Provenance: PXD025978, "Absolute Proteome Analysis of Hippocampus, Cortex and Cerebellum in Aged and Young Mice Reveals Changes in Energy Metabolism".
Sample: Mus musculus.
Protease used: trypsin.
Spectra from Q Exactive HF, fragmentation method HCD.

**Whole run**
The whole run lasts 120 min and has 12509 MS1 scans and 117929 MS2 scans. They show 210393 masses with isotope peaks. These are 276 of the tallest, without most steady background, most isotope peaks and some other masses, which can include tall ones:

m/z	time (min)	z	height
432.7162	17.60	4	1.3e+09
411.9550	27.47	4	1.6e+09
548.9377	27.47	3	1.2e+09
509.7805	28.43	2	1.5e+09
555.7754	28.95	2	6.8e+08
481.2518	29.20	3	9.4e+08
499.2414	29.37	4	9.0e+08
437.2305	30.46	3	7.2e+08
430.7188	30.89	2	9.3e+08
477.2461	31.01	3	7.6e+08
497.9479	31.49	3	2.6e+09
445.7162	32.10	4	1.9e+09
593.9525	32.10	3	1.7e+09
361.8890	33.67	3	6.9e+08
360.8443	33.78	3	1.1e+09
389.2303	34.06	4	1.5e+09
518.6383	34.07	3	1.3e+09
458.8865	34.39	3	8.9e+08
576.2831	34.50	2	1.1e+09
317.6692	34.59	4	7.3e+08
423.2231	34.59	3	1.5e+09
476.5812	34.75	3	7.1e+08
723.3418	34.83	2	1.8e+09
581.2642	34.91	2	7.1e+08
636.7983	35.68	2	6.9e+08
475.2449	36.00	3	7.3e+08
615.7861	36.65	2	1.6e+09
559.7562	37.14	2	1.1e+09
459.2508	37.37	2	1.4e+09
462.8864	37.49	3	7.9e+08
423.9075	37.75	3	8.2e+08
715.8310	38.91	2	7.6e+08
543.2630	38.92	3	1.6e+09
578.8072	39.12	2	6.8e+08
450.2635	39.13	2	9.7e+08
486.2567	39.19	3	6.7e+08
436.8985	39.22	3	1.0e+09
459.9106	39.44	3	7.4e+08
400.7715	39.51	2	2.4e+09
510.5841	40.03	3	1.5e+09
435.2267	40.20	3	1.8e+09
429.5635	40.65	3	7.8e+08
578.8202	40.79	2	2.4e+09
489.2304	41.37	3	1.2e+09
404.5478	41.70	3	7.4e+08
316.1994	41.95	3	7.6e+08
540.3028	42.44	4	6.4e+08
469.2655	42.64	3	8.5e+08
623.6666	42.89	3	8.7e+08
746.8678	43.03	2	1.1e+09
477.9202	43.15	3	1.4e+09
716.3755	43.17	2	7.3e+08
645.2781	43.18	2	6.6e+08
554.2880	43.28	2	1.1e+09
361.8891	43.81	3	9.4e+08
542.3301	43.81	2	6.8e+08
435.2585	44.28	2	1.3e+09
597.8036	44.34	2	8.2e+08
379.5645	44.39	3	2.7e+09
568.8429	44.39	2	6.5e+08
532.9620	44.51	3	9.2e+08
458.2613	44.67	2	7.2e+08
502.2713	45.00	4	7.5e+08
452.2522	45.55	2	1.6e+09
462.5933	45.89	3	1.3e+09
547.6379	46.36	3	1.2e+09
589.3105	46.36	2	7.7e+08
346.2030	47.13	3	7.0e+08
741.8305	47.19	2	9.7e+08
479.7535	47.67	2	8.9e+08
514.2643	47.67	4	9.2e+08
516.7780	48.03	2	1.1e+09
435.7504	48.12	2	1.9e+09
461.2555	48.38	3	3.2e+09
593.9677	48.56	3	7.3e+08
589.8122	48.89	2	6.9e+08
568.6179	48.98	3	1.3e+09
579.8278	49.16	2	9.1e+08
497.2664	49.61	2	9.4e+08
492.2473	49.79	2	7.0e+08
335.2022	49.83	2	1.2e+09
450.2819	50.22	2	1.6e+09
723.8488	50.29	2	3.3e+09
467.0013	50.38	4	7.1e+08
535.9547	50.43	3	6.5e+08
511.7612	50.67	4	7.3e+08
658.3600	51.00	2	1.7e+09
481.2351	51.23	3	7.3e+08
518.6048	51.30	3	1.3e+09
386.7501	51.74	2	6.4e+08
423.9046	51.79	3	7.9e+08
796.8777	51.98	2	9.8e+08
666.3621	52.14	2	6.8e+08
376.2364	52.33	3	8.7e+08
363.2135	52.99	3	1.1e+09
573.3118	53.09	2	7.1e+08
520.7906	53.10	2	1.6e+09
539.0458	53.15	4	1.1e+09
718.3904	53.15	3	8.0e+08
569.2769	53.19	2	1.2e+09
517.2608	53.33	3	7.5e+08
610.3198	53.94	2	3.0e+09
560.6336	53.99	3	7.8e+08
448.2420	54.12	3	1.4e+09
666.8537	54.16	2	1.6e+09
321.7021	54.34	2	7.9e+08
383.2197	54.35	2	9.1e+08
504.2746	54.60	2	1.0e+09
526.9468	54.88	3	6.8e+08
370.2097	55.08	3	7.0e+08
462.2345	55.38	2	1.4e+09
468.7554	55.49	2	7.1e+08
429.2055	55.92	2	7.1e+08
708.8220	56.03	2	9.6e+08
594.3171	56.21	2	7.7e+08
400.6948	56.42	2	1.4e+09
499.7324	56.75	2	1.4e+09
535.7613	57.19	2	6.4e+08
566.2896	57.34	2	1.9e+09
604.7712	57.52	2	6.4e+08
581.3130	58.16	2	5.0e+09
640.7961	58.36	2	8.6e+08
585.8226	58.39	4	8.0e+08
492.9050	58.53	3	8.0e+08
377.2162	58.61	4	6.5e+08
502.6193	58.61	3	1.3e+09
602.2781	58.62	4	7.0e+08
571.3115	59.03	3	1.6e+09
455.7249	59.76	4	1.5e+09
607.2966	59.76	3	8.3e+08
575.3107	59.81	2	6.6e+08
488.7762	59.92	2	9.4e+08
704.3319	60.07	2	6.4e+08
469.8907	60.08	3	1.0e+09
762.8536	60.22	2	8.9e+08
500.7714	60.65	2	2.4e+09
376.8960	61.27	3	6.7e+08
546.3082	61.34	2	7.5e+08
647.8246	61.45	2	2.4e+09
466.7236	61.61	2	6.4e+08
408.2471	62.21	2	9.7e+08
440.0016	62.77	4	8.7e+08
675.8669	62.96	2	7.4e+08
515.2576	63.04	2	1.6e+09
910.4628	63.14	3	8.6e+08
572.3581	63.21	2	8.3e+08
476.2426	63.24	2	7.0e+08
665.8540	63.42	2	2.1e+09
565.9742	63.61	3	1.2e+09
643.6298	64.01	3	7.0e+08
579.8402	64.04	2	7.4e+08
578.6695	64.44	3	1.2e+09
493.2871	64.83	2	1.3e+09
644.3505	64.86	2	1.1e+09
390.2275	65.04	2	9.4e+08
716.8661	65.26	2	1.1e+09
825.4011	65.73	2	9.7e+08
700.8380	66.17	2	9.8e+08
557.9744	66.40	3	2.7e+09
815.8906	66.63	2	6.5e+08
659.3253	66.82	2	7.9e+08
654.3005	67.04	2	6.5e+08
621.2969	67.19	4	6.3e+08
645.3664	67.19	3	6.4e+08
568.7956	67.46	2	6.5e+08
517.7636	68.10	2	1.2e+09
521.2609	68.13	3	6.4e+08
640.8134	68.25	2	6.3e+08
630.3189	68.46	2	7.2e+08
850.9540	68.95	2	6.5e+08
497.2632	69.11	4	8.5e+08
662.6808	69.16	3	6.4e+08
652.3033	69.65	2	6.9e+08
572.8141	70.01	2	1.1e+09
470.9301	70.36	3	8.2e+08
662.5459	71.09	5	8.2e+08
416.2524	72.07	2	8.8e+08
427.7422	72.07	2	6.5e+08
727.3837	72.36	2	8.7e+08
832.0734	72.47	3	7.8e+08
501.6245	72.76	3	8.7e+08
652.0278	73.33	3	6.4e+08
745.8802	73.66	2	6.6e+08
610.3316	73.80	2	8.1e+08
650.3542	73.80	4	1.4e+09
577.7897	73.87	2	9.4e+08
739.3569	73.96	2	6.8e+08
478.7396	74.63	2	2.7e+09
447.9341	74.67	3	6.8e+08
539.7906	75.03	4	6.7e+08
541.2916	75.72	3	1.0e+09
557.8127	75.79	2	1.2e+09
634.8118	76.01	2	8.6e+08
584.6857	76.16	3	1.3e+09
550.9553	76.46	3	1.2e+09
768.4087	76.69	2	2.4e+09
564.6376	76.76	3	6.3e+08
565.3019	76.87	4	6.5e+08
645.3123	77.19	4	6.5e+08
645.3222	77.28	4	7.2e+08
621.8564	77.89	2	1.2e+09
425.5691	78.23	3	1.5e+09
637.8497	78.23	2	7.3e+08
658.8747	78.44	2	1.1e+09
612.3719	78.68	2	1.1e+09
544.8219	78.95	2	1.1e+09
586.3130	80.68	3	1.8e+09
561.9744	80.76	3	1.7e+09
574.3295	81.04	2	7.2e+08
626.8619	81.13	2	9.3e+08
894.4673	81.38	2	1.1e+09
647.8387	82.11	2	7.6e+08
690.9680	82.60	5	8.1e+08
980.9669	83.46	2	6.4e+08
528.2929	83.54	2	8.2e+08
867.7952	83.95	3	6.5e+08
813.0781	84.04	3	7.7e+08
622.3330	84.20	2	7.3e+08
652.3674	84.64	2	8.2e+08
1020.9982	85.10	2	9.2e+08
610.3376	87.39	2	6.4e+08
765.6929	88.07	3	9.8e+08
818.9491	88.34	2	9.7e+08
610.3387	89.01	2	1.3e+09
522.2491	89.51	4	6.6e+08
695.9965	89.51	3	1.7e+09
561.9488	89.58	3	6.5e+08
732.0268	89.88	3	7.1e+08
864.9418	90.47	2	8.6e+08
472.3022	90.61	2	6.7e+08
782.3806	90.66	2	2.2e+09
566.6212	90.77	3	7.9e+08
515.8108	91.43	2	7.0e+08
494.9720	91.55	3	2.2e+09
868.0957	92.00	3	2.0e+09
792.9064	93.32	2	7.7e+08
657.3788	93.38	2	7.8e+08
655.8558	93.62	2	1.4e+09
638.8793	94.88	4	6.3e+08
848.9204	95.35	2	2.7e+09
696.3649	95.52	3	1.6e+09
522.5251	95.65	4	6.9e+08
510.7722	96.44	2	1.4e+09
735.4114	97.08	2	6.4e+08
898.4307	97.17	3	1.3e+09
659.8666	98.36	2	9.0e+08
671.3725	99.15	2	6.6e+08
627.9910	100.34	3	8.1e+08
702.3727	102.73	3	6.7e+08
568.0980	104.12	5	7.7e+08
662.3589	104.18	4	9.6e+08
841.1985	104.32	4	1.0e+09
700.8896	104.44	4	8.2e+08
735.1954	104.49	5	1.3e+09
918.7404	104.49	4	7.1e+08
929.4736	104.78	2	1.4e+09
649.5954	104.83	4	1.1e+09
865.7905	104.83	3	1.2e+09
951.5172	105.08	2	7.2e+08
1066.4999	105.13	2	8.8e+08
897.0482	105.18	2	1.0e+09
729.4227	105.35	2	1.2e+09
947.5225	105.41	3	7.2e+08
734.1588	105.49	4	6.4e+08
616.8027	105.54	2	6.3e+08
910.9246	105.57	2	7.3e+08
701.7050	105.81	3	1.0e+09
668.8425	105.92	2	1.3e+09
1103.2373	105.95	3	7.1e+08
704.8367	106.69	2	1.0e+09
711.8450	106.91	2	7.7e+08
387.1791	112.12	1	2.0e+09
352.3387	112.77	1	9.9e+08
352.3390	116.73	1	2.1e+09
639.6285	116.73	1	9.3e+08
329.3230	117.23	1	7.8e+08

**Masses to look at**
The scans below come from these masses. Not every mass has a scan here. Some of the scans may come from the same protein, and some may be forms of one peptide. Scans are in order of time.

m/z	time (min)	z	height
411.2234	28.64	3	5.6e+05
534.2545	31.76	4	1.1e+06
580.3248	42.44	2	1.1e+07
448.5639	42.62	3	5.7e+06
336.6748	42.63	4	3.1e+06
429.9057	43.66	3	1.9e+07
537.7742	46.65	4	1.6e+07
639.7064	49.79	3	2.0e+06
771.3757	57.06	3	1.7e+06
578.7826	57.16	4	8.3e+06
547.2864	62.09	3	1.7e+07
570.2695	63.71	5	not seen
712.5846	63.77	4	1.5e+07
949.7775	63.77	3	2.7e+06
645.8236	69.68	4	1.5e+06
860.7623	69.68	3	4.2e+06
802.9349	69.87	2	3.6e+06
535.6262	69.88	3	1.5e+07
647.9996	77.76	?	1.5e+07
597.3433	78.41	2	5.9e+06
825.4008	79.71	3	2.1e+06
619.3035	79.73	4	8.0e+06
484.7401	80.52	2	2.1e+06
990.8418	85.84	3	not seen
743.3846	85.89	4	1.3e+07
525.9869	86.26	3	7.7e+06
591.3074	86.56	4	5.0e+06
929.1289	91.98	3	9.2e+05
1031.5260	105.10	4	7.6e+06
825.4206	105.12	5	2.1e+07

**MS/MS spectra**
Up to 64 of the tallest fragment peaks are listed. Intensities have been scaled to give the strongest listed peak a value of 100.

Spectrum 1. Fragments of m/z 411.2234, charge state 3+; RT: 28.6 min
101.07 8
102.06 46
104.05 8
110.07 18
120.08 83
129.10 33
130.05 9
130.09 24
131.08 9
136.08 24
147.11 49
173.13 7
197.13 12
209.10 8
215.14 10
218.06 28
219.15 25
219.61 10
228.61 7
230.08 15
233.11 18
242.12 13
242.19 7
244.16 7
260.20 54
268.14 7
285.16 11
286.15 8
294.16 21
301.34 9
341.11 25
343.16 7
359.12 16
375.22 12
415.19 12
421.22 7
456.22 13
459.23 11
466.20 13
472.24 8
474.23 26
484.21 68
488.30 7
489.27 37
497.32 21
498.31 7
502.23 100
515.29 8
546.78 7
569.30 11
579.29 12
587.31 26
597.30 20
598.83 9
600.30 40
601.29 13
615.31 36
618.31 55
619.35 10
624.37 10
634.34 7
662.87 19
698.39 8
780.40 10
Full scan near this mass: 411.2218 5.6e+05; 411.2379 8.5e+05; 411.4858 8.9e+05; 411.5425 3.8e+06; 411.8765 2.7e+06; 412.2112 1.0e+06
Interpretation: IRAFYEHAPK
Certainty: moderate, 80%
Not ruled out: something else [very low, 20%]
Marked peaks:
147.11,y1
244.16,y2
488.30,b4
780.40,b6
459.23,b7++
129.10,y1-H2O
130.09,y1-NH3
634.34,b5-NH3
102.06,Imm-E
110.07,Imm-H
120.08,Imm-F
136.08,Imm-Y
Likely interfering peptide: ERESLENDLK, charge 3, m/z 411.54; its peaks: y2 260.20, b2 286.15, y3 375.22, b3 415.19, y4 489.27, b4 502.23, b5 615.31, y5 618.31

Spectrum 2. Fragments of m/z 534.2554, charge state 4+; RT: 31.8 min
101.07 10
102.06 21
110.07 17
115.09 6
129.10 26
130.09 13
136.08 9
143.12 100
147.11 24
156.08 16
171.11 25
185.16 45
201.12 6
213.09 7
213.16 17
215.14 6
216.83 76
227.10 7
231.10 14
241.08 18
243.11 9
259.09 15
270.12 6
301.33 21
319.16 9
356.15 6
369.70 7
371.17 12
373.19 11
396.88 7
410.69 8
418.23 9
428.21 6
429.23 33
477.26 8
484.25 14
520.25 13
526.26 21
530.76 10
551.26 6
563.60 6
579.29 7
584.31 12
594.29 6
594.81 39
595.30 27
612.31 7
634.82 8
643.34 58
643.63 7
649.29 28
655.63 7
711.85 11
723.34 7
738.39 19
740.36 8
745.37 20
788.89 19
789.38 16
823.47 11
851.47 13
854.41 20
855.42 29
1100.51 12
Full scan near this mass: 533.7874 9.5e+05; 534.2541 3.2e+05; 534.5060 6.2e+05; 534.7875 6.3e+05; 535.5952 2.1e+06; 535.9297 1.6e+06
Interpretation: GLEEEPGHGKPEEPTEVGDK
Certainty: high, 90%
Marked peaks:
147.11,y1
319.16,y3
418.23,y4
745.37,y7
373.19,y7++
1100.51,y10
711.85,y13++
740.36,y14++
788.89,y15++
526.26,y15+++
171.11,b2
129.10,y1-H2O
130.09,y1-NH3
143.12,a2
356.15,int. EEP
477.26,int. PGHGK
102.06,Imm-E
110.07,Imm-H

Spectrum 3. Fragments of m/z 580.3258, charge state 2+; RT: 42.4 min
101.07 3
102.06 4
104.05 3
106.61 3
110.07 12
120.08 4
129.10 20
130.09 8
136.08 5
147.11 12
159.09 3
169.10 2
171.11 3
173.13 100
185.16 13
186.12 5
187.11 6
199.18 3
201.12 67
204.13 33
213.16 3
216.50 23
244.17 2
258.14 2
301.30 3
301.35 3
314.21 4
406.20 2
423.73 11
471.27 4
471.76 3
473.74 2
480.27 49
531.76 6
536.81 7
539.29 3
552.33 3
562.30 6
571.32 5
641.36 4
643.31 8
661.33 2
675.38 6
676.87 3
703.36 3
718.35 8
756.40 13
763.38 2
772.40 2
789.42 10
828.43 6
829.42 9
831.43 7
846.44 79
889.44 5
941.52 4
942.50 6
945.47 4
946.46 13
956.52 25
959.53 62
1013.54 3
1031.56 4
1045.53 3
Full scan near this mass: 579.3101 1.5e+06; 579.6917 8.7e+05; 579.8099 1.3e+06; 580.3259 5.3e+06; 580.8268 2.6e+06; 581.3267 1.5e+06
Interpretation: no reliable match

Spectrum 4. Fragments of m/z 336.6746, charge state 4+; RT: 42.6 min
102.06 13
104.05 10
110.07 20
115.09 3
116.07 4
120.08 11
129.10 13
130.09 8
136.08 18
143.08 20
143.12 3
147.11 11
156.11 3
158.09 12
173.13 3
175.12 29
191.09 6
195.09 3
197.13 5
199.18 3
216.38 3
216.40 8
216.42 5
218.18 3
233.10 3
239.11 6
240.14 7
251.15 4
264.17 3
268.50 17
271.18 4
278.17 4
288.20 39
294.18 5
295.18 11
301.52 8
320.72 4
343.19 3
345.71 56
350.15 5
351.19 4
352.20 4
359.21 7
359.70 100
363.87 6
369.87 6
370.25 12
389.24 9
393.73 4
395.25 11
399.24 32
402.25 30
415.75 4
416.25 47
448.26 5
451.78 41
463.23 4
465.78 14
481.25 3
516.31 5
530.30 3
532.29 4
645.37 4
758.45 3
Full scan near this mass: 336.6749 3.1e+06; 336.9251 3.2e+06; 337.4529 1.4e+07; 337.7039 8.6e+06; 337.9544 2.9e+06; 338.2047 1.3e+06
Interpretation: SMETHIIHTFK
Certainty: high, 90%
Marked peaks:
147.11,y1
294.18,y2
532.29,y4
645.37,y5
758.45,y6
448.26,y7++
129.10,y1-H2O
130.09,y1-NH3
191.09,a2
102.06,Imm-E
104.05,Imm-M
110.07,Imm-H
120.08,Imm-F

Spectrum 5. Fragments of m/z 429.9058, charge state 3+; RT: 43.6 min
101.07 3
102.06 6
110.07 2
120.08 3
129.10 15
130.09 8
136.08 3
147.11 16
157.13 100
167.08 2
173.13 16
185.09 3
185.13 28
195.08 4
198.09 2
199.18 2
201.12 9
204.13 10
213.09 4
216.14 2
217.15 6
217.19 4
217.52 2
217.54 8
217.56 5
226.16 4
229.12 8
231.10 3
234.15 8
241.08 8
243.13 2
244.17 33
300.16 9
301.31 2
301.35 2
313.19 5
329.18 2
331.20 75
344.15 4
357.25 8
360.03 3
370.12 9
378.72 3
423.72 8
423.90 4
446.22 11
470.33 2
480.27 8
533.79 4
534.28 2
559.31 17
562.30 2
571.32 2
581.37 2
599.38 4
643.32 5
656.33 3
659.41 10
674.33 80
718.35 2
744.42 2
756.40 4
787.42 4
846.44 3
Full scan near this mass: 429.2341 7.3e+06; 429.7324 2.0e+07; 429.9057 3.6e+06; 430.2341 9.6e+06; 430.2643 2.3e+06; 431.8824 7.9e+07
Interpretation: AEKLEM(+15.99)VNPLK
Certainty: low, 50%
Not ruled out: something else [low, 50%]
Marked peaks:
147.11,y1
357.25,y3
846.44,y7
423.72,y7++
480.27,y8++
329.18,b3
571.32,b5
718.35,b6
129.10,y1-H2O
130.09,y1-NH3
562.30,b10-H2O++
423.90,precursor-H2O+++
102.06,Imm-E
Likely interfering peptide: ALDLDPSK, charge 2, m/z 429.73; its peaks: b2 185.13, y2 234.15, b3 300.16, y3 331.20, y4 446.22, y5 559.31, y6 674.33, y7 787.42

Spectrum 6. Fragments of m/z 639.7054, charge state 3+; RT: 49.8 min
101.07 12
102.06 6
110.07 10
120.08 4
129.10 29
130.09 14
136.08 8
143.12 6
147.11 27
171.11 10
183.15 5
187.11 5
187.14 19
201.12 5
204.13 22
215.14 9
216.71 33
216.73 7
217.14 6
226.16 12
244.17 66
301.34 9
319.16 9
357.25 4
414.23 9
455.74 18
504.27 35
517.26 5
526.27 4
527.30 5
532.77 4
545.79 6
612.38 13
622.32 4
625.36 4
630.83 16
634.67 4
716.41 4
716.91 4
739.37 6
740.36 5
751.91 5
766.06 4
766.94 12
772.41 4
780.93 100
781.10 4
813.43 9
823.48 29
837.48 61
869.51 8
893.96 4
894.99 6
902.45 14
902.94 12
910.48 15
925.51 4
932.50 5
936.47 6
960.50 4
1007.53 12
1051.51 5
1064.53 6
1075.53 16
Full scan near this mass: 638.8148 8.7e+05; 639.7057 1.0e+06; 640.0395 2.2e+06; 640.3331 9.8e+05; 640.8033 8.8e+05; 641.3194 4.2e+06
Interpretation: LGQVTLRNPRAAPGELPK
Certainty: high, 85%
Not ruled out: something else [very low, 15%]
Marked peaks:
147.11,y1
244.17,y2
357.25,y3
171.11,b2
612.38,b6
716.41,b14++
780.93,b15++
837.48,b16++
129.10,y1-H2O
130.09,y1-NH3
226.16,y2-H2O
143.12,a2
101.07,Imm-Q
102.06,Imm-E
716.91,b14++ M+1

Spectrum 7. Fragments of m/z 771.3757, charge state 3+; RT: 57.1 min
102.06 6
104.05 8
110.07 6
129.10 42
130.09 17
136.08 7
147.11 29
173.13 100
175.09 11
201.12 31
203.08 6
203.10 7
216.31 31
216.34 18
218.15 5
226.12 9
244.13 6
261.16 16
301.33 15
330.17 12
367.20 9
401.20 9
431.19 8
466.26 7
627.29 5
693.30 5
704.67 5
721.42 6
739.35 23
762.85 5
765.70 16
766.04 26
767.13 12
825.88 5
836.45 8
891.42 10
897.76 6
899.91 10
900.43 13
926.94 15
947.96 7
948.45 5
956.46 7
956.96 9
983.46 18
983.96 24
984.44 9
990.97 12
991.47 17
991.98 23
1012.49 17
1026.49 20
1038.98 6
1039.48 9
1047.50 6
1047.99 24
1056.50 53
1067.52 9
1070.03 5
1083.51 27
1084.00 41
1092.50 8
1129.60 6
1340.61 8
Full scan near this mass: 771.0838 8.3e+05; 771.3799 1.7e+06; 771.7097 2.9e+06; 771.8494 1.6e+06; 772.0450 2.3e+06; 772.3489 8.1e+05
Interpretation: SIEALMEMNRRQTYEQANK
Certainty: high, 90%
Marked peaks:
147.11,y1
261.16,y2
899.91,y14++
956.46,y15++
991.98,y16++
1056.50,y17++
704.67,y17+++
201.12,b2
330.17,b3
401.20,b4
926.94,b15++
990.97,b16++
1026.49,b17++
1083.51,b18++
129.10,y1-H2O
130.09,y1-NH3
244.13,y2-NH3
825.88,y13-NH3++
947.96,y15-NH3++
983.46,y16-NH3++
1047.50,y17-H2O++
1047.99,y17-NH3++
173.13,a2
765.70,precursor-NH3+++
102.06,Imm-E
104.05,Imm-M
136.08,Imm-Y
766.04,precursor-NH3+++ M+1
956.96,y15++ M+1
983.96,y16-NH3++ M+1
991.47,b16++ M+1
1084.00,b18++ M+1

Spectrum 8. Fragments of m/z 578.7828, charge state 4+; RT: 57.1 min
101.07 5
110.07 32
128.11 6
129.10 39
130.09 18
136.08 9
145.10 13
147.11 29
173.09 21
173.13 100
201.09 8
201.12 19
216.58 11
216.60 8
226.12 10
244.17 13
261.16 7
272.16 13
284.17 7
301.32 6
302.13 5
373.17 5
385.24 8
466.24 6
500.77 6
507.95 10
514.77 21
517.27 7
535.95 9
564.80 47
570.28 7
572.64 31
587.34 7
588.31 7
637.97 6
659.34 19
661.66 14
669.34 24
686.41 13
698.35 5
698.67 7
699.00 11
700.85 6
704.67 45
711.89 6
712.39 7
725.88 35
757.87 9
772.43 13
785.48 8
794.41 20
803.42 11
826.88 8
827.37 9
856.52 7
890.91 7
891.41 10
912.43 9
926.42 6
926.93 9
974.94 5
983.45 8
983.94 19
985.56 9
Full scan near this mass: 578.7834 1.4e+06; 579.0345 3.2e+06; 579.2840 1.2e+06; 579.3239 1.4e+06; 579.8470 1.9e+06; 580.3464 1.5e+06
The same neutral mass as scan 7, at another charge and at about the same time. Shared peaks include scan 7's b2, b15++, y1, y2 and y17+++.
Interpretation: SIEALMEMNRRQTYEQANK
Certainty: high, 90%
Marked peaks:
147.11,y1
261.16,y2
637.97,y15+++
661.66,y16+++
704.67,y17+++
201.12,b2
926.93,b15++
129.10,y1-H2O
130.09,y1-NH3
890.91,y14-H2O++
891.41,y14-NH3++
173.13,a2
101.07,Imm-Q
136.08,Imm-Y
Likely interfering peptide: TGLLIAAGGGGAAK, charge 2, m/z 578.84; its peaks: b3 272.16, b4 385.24, y7 517.27, y8 588.31, y9 659.34, y10 772.43

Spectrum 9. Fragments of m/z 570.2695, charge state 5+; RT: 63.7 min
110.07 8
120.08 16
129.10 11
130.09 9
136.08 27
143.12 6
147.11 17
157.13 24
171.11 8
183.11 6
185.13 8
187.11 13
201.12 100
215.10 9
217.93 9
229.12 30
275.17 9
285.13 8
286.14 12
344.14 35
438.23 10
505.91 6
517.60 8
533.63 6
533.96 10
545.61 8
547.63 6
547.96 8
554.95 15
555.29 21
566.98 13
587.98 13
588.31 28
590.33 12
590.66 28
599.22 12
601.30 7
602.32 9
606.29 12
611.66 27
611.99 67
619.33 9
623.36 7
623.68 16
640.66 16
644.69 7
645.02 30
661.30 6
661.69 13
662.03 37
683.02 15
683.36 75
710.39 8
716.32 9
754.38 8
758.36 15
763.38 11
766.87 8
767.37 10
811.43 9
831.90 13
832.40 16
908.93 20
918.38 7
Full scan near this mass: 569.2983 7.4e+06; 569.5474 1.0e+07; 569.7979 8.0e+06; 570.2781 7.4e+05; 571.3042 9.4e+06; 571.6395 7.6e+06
Interpretation: FHARTGMIESNRDFPGLSDDYYGAK
Certainty: high, 90%
Marked peaks:
147.11,y1
275.17,y3
438.23,y4
601.30,y5
716.32,y6
918.38,y8
285.13,b2
758.36,b13++
505.91,b13+++
831.90,b14++
908.93,b16++
606.29,b16+++
129.10,y1-H2O
130.09,y1-NH3
201.12,y2-NH3
110.07,Imm-H
120.08,Imm-F
136.08,Imm-Y
832.40,b14++ M+1

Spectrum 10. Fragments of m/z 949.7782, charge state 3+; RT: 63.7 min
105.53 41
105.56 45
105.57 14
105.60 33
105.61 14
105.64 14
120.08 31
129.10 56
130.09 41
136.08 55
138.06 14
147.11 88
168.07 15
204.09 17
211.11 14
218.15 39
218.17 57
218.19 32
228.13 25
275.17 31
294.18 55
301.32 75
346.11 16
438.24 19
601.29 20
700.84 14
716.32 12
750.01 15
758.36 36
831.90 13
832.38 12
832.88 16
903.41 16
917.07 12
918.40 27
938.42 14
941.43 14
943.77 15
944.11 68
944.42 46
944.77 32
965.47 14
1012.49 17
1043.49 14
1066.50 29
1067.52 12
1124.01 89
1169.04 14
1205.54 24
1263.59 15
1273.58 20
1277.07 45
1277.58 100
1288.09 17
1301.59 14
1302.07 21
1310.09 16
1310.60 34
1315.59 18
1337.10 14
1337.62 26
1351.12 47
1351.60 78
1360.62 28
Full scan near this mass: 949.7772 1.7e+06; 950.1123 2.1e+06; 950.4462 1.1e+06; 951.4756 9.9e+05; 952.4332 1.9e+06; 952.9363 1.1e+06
The same neutral mass as scan 9, in a different charge state and at about the same time. Recurring here: scan 9's b13++, b14++, y1, y3, y4, y5 and y6.
Interpretation: FHARTGMIESNRDFPGLSDDYYGAK
Certainty: high, 90%
Marked peaks:
147.11,y1
218.15,y2
275.17,y3
438.24,y4
601.29,y5
716.32,y6
1043.49,b9
700.84,b12++
758.36,b13++
831.90,b14++
965.47,b17++
1066.50,b19++
1124.01,b20++
1205.54,b21++
1315.59,b23++
1351.12,b24++
129.10,y1-H2O
130.09,y1-NH3
211.11,y4-NH3++
1273.58,y23-NH3++
943.77,precursor-H2O+++
944.11,precursor-NH3+++
120.08,Imm-F
136.08,Imm-Y

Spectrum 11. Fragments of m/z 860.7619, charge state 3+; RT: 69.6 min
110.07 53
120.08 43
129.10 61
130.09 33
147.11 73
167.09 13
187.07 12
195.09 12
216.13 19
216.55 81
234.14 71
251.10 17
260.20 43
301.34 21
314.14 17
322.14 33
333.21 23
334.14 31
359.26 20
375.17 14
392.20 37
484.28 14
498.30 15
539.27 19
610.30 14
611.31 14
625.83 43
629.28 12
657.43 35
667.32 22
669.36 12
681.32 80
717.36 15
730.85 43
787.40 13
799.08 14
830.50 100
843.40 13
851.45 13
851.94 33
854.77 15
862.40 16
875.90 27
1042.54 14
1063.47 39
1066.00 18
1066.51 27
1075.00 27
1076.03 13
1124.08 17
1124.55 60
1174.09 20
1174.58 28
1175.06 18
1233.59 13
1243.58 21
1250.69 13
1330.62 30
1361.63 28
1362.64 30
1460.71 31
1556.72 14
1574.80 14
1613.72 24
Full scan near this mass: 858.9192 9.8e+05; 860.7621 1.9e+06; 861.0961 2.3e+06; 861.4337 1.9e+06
Interpretation: DAFYVTRTTGMSPEGHPTSLVVSK
Certainty: very high, 99%
Marked peaks:
147.11,y1
234.14,y2
333.21,y3
830.50,y8
484.28,y9++
1250.69,y12
669.36,y13++
1042.54,y20++
1124.08,y21++
187.07,b2
334.14,b3
1243.58,b11
1330.62,b12
1556.72,b14
1613.72,b15
875.90,b16++
1075.00,b20++
1124.55,b21++
1174.09,b22++
129.10,y1-H2O
130.09,y1-NH3
216.13,y2-H2O
1066.00,b20-H2O++
1066.51,b20-NH3++
854.77,precursor-H2O+++
167.09,int. GH-CO
195.09,int. GH
314.14,int. SPE
498.30,int. PTSLV
110.07,Imm-H
120.08,Imm-F

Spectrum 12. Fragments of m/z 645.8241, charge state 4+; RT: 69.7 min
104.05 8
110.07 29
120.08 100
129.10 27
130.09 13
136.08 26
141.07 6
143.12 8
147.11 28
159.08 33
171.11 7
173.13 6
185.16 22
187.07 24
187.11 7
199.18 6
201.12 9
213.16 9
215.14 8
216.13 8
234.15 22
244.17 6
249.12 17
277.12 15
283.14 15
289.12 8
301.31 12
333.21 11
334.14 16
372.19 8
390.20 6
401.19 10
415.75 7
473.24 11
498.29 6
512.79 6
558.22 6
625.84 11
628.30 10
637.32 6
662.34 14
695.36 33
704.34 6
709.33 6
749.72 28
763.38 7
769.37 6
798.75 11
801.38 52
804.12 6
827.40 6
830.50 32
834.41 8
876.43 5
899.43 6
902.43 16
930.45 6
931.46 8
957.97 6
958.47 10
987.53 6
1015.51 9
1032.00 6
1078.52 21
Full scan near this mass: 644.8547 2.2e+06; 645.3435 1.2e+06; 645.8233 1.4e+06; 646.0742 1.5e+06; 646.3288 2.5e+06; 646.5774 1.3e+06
The same neutral mass as scan 11, in a different charge state and at about the same time. Recurring here: scan 11's b2, b3, y1, y2, y3 and y8.
Interpretation: DAFYVTRTTGMSPEGHPTSLVVSK
Certainty: high, 90%
Marked peaks:
147.11,y1
234.15,y2
333.21,y3
830.50,y8
415.75,y8++
512.79,y10++
625.84,y12++
763.38,y15++
662.34,y19+++
695.36,y20+++
749.72,y21+++
798.75,y22+++
187.07,b2
334.14,b3
129.10,y1-H2O
130.09,y1-NH3
216.13,y2-H2O
159.08,a2
173.13,int. VT-CO
185.16,int. LV-CO
187.11,int. VS
201.12,int. VT
213.16,int. LV
498.29,int. PTSLV
104.05,Imm-M
110.07,Imm-H
120.08,Imm-F
136.08,Imm-Y

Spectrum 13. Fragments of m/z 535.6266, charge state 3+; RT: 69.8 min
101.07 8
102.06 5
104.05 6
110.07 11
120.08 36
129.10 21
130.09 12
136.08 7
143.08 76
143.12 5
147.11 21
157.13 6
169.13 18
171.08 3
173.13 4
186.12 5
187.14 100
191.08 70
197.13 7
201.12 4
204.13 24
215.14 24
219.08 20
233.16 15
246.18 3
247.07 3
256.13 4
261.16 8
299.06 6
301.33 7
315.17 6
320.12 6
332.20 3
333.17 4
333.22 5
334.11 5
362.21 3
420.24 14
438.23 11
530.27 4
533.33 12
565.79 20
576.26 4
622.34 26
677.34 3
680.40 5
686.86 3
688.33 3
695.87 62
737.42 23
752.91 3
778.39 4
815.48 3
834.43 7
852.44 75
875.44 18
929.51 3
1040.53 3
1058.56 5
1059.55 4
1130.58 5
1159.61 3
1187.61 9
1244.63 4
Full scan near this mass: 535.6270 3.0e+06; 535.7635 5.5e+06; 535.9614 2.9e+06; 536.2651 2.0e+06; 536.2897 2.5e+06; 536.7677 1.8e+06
Interpretation: TLFLAVRVENEEGK
Certainty: very high, 99%
Marked peaks:
147.11,y1
204.13,y2
333.17,y3
576.26,y5
1059.55,y9
530.27,y9++
1130.58,y10
565.79,y10++
622.34,y11++
695.87,y12++
215.14,b2
362.21,b3
129.10,y1-H2O
130.09,y1-NH3
186.12,y2-H2O
315.17,y3-H2O
686.86,y12-H2O++
197.13,b2-H2O
187.14,a2
233.16,int. LF-CO
261.16,int. LF
332.20,int. FLA
102.06,Imm-E
120.08,Imm-F
Likely interfering peptide: SMDGFLSSVK, charge 2, m/z 535.76; its peaks: b2 219.08, y2 246.18, b3 334.11, y4 420.24, y5 533.33, y7 737.42, y8 852.44

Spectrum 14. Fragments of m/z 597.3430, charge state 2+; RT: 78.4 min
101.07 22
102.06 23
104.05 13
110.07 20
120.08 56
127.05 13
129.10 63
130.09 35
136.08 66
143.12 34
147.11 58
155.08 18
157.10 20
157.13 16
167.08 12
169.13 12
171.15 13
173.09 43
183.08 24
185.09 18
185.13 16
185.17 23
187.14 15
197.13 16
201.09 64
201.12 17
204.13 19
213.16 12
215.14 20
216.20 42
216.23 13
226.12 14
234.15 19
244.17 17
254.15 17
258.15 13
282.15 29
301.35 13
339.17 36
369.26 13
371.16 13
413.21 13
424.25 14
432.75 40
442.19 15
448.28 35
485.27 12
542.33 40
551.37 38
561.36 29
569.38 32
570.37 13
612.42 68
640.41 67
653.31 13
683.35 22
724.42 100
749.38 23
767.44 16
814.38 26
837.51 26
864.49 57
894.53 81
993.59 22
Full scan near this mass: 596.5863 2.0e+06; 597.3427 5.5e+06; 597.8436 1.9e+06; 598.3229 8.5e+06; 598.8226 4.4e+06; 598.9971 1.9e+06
Interpretation: EAVGIYISTLK
Certainty: very high, 99%
Marked peaks:
147.11,y1
448.28,y4
561.36,y5
724.42,y6
837.51,y7
894.53,y8
993.59,y9
201.09,b2
129.10,y1-H2O
130.09,y1-NH3
183.08,b2-H2O
282.15,b3-H2O
339.17,b4-H2O
102.06,a1
173.09,a2
136.08,Imm-Y

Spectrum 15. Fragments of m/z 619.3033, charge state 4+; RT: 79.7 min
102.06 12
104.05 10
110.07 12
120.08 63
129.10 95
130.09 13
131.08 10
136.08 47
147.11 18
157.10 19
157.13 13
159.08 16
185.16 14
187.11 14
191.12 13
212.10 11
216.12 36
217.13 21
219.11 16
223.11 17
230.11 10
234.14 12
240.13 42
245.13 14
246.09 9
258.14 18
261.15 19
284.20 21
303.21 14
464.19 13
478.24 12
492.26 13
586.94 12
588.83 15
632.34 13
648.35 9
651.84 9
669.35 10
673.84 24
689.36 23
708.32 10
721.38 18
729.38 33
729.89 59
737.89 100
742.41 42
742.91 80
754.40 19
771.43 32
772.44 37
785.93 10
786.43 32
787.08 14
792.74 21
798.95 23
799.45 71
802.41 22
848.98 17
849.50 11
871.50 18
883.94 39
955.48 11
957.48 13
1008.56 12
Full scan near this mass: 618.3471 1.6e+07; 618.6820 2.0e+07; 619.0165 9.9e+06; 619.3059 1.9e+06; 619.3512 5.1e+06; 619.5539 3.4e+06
Interpretation: FAMNPFYEPNSPIRSSAFDRK
Certainty: very high, 99%
Marked peaks:
147.11,y1
303.21,y2
588.83,y10++
632.34,y11++
689.36,y12++
737.89,y13++
492.26,y13+++
802.41,y14++
883.94,y15++
957.48,y16++
219.11,b2
464.19,b4
708.32,b6
129.10,y1-H2O
130.09,y1-NH3
729.38,y13-NH3++
191.12,a2
102.06,Imm-E
104.05,Imm-M
120.08,Imm-F
136.08,Imm-Y

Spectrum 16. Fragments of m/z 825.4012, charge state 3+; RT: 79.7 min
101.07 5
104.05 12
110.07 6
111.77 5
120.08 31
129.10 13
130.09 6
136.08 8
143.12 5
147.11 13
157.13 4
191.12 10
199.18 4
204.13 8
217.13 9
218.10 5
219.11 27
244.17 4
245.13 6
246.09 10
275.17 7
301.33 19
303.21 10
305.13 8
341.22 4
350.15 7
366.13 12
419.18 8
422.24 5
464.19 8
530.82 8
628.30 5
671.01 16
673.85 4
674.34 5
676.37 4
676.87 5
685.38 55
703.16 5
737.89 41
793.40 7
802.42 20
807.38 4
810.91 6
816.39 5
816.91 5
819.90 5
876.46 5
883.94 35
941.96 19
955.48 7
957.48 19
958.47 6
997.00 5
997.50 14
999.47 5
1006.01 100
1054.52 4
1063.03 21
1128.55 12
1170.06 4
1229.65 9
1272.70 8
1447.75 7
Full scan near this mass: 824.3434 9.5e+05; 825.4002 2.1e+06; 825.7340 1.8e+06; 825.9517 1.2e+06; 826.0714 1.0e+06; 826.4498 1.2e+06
Same neutral mass as scan 15, in a different charge state and at about the same time. Shared peaks include scan 15's b2, b4, y1, y2, y13++, y14++, y15++ and y16++.
Interpretation: FAMNPFYEPNSPIRSSAFDRK
Certainty: high, 90%
Marked peaks:
147.11,y1
303.21,y2
737.89,y13++
802.42,y14++
883.94,y15++
957.48,y16++
1006.01,y17++
1063.03,y18++
1128.55,y19++
219.11,b2
350.15,b3
464.19,b4
129.10,y1-H2O
130.09,y1-NH3
793.40,y14-H2O++
997.00,y17-H2O++
997.50,y17-NH3++
1054.52,y18-NH3++
191.12,a2
217.13,int. PF-CO
218.10,int. MN-CO
245.13,int. PF
246.09,int. MN
104.05,Imm-M
120.08,Imm-F
136.08,Imm-Y

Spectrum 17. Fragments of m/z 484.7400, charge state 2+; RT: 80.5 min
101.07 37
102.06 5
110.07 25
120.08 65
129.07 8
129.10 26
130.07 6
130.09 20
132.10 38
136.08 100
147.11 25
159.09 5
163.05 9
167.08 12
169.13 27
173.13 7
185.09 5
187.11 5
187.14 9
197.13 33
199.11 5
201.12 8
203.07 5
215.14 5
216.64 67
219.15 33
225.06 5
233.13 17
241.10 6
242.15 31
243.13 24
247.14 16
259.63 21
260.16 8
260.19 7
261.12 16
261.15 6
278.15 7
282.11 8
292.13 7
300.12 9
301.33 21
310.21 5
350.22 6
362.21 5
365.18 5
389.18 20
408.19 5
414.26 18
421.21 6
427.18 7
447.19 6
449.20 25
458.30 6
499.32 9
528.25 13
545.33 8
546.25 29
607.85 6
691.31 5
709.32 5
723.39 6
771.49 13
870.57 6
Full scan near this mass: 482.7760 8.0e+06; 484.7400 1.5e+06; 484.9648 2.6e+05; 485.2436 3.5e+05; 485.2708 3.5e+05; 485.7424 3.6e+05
Interpretation: FVDSPYQI
Certainty: high, 95%
Marked peaks:
132.10,y1
260.16,y2
247.14,b2
449.20,b4
546.25,b5
709.32,b6
242.15,y2-H2O
243.13,y2-NH3
528.25,b5-H2O
691.31,b6-H2O
219.15,a2
421.21,a4
282.11,int. DSP-H2O
300.12,int. DSP
389.18,int. PYQ
101.07,Imm-Q
120.08,Imm-F
136.08,Imm-Y

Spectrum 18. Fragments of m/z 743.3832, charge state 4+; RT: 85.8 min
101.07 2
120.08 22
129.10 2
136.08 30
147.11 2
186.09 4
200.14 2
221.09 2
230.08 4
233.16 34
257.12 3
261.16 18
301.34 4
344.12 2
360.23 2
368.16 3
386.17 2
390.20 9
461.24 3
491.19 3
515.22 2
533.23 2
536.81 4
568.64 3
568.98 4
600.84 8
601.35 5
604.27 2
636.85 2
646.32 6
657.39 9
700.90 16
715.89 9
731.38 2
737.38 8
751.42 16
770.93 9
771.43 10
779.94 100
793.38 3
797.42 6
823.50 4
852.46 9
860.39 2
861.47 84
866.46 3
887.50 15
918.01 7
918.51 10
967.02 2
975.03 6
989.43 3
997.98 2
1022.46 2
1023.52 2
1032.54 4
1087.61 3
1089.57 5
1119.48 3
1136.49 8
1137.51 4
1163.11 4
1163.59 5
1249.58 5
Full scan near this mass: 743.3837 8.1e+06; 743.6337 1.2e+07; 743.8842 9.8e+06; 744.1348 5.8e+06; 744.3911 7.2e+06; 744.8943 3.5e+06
Interpretation: FIEAGQFNDNLYGTSIQSVRAVAERGK
Certainty: very high, 99%
Marked peaks:
147.11,y1
360.23,y3
536.81,y10++
600.84,y11++
657.39,y12++
700.90,y13++
751.42,y14++
779.94,y15++
861.47,y16++
918.01,y17++
975.03,y18++
1032.54,y19++
1089.57,y20++
1163.11,y21++
261.16,b2
390.20,b3
461.24,b4
646.32,b6
793.38,b7
1022.46,b9
1136.49,b10
1249.58,b11
129.10,y1-H2O
770.93,y15-H2O++
771.43,y15-NH3++
852.46,y16-H2O++
1119.48,b10-NH3
233.16,a2
186.09,int. GQ
221.09,int. YG
230.08,int. ND
257.12,int. AGQ
344.12,int. NDN
386.17,int. EAGQ
491.19,int. FNDN
101.07,Imm-Q
120.08,Imm-F
136.08,Imm-Y
918.51,y17++ M+1

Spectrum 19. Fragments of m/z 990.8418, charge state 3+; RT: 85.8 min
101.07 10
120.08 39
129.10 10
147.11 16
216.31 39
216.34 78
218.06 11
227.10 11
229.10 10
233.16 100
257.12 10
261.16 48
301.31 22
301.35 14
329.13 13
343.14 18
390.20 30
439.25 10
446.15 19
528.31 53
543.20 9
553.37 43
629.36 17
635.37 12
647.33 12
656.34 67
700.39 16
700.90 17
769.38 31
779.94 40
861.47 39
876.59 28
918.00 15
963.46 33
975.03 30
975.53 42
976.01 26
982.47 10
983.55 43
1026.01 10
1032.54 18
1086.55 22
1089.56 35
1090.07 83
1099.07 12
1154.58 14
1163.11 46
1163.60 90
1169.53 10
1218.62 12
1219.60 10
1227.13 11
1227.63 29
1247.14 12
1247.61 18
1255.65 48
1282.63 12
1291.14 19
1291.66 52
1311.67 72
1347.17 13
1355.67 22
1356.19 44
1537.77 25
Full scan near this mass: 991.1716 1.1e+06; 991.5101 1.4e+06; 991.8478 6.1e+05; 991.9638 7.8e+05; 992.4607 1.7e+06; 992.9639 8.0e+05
Same neutral mass as scan 18, in a different charge state and at about the same time. The peaks in common include that scan's y13++, y15++, y16++, y17++, y18++, y19++, y20++ and y21++.
Interpretation: FIEAGQFNDNLYGTSIQSVRAVAERGK
Certainty: very high, 99%
Marked peaks:
147.11,y1
700.90,y13++
779.94,y15++
861.47,y16++
918.00,y17++
975.03,y18++
1032.54,y19++
1089.56,y20++
1163.11,y21++
1227.13,y22++
1255.65,y23++
1291.14,y24++
1355.67,y25++
261.16,b2
390.20,b3
129.10,y1-H2O
1154.58,y21-NH3++
1218.62,y22-NH3++
1247.14,y23-NH3++
1282.63,y24-NH3++
1347.17,y25-NH3++
233.16,a2
257.12,int. AGQ
101.07,Imm-Q
120.08,Imm-F
975.53,y18++ M+1
1090.07,y20++ M+1
1227.63,y22++ M+1
1291.66,y24++ M+1

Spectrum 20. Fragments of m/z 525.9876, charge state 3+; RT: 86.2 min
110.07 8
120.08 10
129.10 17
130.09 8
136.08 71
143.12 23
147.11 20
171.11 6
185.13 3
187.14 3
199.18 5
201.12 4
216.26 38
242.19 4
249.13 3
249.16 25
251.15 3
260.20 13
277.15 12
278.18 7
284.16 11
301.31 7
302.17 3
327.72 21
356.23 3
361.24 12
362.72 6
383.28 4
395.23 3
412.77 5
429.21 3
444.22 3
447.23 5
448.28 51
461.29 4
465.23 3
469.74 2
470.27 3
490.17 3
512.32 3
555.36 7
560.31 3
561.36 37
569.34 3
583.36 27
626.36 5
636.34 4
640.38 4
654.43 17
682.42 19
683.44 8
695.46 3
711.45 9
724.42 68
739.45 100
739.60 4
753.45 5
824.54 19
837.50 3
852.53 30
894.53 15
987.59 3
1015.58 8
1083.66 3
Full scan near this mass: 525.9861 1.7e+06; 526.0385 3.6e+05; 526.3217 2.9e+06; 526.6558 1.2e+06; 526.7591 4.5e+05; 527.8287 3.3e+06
Against scan 14, this peptide measures about 382.27 Da heavier. The peaks in common include scan 14's y1, y4, y5, y6 and y8. Shifted by that mass: that scan's b2 to 583.36 (b5 here).
Interpretation: LLREAVGIYISTLK
Certainty: very high, 99%
Marked peaks:
147.11,y1
260.20,y2
361.24,y3
448.28,y4
561.36,y5
724.42,y6
362.72,y6++
894.53,y8
383.28,b3
512.32,b4
583.36,b5
682.42,b6
739.45,b7
852.53,b8
1015.58,b9
129.10,y1-H2O
130.09,y1-NH3
242.19,y2-H2O
199.18,a2
555.36,a5
654.43,a6
711.45,a7
824.54,a8
987.59,a9
143.12,int. AV-CO
171.11,int. AV
201.12,int. IS
249.16,int. IY-CO
277.15,int. IY
284.16,int. IST-H2O
302.17,int. IST
465.23,int. YIST
470.27,int. LREA
136.08,Imm-Y

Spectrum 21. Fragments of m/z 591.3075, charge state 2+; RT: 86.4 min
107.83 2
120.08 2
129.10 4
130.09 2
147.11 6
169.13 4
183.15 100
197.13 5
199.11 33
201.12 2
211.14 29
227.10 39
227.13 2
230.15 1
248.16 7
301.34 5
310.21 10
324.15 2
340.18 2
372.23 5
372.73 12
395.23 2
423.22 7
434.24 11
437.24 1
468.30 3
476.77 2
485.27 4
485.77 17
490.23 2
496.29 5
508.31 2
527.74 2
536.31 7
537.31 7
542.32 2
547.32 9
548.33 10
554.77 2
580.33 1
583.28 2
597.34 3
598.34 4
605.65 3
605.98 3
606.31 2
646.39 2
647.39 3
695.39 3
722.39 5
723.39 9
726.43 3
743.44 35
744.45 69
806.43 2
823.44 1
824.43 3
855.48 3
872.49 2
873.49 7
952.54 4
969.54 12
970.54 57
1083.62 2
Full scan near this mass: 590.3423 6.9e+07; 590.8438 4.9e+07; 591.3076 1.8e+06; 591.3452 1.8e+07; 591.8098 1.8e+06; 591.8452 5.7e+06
Interpretation: no peptide assigned

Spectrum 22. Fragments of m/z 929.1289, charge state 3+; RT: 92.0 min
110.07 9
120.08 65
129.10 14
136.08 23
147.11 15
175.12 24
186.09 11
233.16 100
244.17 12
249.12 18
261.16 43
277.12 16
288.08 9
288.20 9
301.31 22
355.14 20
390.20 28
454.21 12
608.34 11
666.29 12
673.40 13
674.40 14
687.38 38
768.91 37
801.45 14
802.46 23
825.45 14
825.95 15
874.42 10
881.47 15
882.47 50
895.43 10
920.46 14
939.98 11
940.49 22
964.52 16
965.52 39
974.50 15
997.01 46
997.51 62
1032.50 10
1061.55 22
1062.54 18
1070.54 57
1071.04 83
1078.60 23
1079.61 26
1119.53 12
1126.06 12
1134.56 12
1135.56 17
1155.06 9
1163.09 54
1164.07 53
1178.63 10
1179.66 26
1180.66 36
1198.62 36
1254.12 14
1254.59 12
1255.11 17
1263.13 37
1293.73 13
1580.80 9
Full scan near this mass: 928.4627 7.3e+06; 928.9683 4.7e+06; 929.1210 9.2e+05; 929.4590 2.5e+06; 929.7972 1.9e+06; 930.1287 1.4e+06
Against scan 19, the neutral mass is about 185.14 Da lighter. The peaks in common include that scan's b2 and b3. Moved by the same mass, divided by the ion's charge: that scan's y15++ to 687.38 (y13++ here), y16++ to 768.91 (y14++ here), y17++ to 825.45 (y15++ here), y18++ to 882.47 (y16++ here), y19++ to 939.98 (y17++ here).
Interpretation: FIEAGQFNDNLYGTSIQSVRAVAER
Certainty: high, 90%
Marked peaks:
175.12,y1
608.34,y11++
687.38,y13++
768.91,y14++
825.45,y15++
882.47,y16++
939.98,y17++
997.01,y18++
1070.54,y19++
1134.56,y20++
1163.09,y21++
1198.62,y22++
1263.13,y23++
261.16,b2
390.20,b3
1061.55,y19-H2O++
1126.06,y20-NH3++
1254.12,y23-H2O++
1254.59,y23-NH3++
233.16,a2
186.09,int. GQ
120.08,Imm-F
136.08,Imm-Y
825.95,y15++ M+1
940.49,y17++ M+1
997.51,y18++ M+1
1071.04,y19++ M+1

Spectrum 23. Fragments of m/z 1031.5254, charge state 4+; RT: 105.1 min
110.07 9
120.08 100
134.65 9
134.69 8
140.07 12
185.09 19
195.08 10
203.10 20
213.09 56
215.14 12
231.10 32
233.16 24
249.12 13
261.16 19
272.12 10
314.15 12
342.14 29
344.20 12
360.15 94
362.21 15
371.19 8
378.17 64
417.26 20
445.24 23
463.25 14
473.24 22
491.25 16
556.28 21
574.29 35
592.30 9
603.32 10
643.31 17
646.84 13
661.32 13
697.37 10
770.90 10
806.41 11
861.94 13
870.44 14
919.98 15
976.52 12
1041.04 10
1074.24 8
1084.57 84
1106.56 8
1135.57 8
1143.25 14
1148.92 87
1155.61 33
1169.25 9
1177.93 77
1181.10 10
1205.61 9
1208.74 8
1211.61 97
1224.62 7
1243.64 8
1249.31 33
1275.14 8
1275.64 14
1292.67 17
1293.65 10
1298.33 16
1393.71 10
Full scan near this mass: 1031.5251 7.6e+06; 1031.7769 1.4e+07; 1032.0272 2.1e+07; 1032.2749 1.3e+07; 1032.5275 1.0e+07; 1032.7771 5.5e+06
Interpretation: ETFLTSPEELYRVFTTQELVQAFTHAPAALEADRGGK
Certainty: very high, 99%
Marked peaks:
417.26,y4
603.32,y6
1084.57,y11
1155.61,y12
1292.67,y13
646.84,y13++
1393.71,y14
697.37,y14++
770.90,y15++
806.41,y16++
870.44,y17++
919.98,y18++
976.52,y19++
1041.04,y20++
1148.92,y31+++
1177.93,y32+++
1211.61,y33+++
1249.31,y34+++
1298.33,y35+++
231.10,b2
378.17,b3
491.25,b4
592.30,b5
1275.64,y13-NH3
861.94,y17-NH3++
213.09,b2-H2O
360.15,b3-H2O
473.24,b4-H2O
574.29,b5-H2O
661.32,b6-H2O
203.10,a2
463.25,a4
185.09,int. SP
215.14,int. LT
233.16,int. FL-CO
249.12,int. TF
261.16,int. FL
344.20,int. TFL-H2O
362.21,int. TFL
371.19,int. QEL
110.07,Imm-H
120.08,Imm-F

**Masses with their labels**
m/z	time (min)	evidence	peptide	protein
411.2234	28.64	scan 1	IRAFYEHAPK (uncertain)	C3, if the peptide is right
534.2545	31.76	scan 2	GLEEEPGHGKPEEPTEVGDK	Bptf
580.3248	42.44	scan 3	not assigned	-
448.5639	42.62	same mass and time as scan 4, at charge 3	SMETHIIHTFK	Rfk
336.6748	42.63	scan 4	SMETHIIHTFK	Rfk
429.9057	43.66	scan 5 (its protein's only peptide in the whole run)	AEKLEM(+15.99)VNPLK (uncertain)	Stxbp4, if the peptide is right (rests on one peptide)
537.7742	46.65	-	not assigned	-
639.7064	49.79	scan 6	LGQVTLRNPRAAPGELPK	Kif3c
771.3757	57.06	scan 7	SIEALMEMNRRQTYEQANK	Dlg3
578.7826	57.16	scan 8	SIEALMEMNRRQTYEQANK	Dlg3
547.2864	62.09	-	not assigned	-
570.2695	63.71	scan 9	FHARTGMIESNRDFPGLSDDYYGAK	Dlg3
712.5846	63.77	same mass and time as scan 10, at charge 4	FHARTGMIESNRDFPGLSDDYYGAK	Dlg3
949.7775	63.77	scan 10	FHARTGMIESNRDFPGLSDDYYGAK	Dlg3
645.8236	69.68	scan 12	DAFYVTRTTGMSPEGHPTSLVVSK	Fam234b
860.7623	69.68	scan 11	DAFYVTRTTGMSPEGHPTSLVVSK	Fam234b
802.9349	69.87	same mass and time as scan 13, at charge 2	TLFLAVRVENEEGK	Ahsa1
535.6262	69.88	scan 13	TLFLAVRVENEEGK	Ahsa1
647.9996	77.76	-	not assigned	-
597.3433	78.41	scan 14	EAVGIYISTLK	Ahsa1
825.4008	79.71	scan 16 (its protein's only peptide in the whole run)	FAMNPFYEPNSPIRSSAFDRK	Trappc2 (rests on one peptide)
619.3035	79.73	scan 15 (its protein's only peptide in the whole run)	FAMNPFYEPNSPIRSSAFDRK	Trappc2 (rests on one peptide)
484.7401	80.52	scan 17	FVDSPYQI	Fam234b
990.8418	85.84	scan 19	FIEAGQFNDNLYGTSIQSVRAVAERGK	Dlg3
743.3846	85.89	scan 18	FIEAGQFNDNLYGTSIQSVRAVAERGK	Dlg3
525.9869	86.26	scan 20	LLREAVGIYISTLK	Ahsa1
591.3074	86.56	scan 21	not assigned	-
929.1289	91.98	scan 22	FIEAGQFNDNLYGTSIQSVRAVAER	Dlg3
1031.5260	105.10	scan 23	ETFLTSPEELYRVFTTQELVQAFTHAPAALEADRGGK	Ahsa1
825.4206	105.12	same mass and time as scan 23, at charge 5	ETFLTSPEELYRVFTTQELVQAFTHAPAALEADRGGK	Ahsa1

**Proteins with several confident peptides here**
- Scans 7, 8, 9, 10, 18, 19 and 22: 4 peptides of Disks large homolog 3 (Dlg3, P70175). These scans cover residues 598-622, 723-749 and 779-797 of its 849 residues.
- Scans 11, 12 and 17: 2 peptides of Protein FAM234B (Fam234b, Q8BYI8). These scans cover residues 558-581 and 617-624 of its 624 residues.
- Scans 13, 14, 20 and 23: 4 peptides of Activator of 90 kDa heat shock protein ATPase homolog 1 (Ahsa1, Q8BK64). These scans cover residues 42-55, 143-156 and 213-249 of its 338 residues.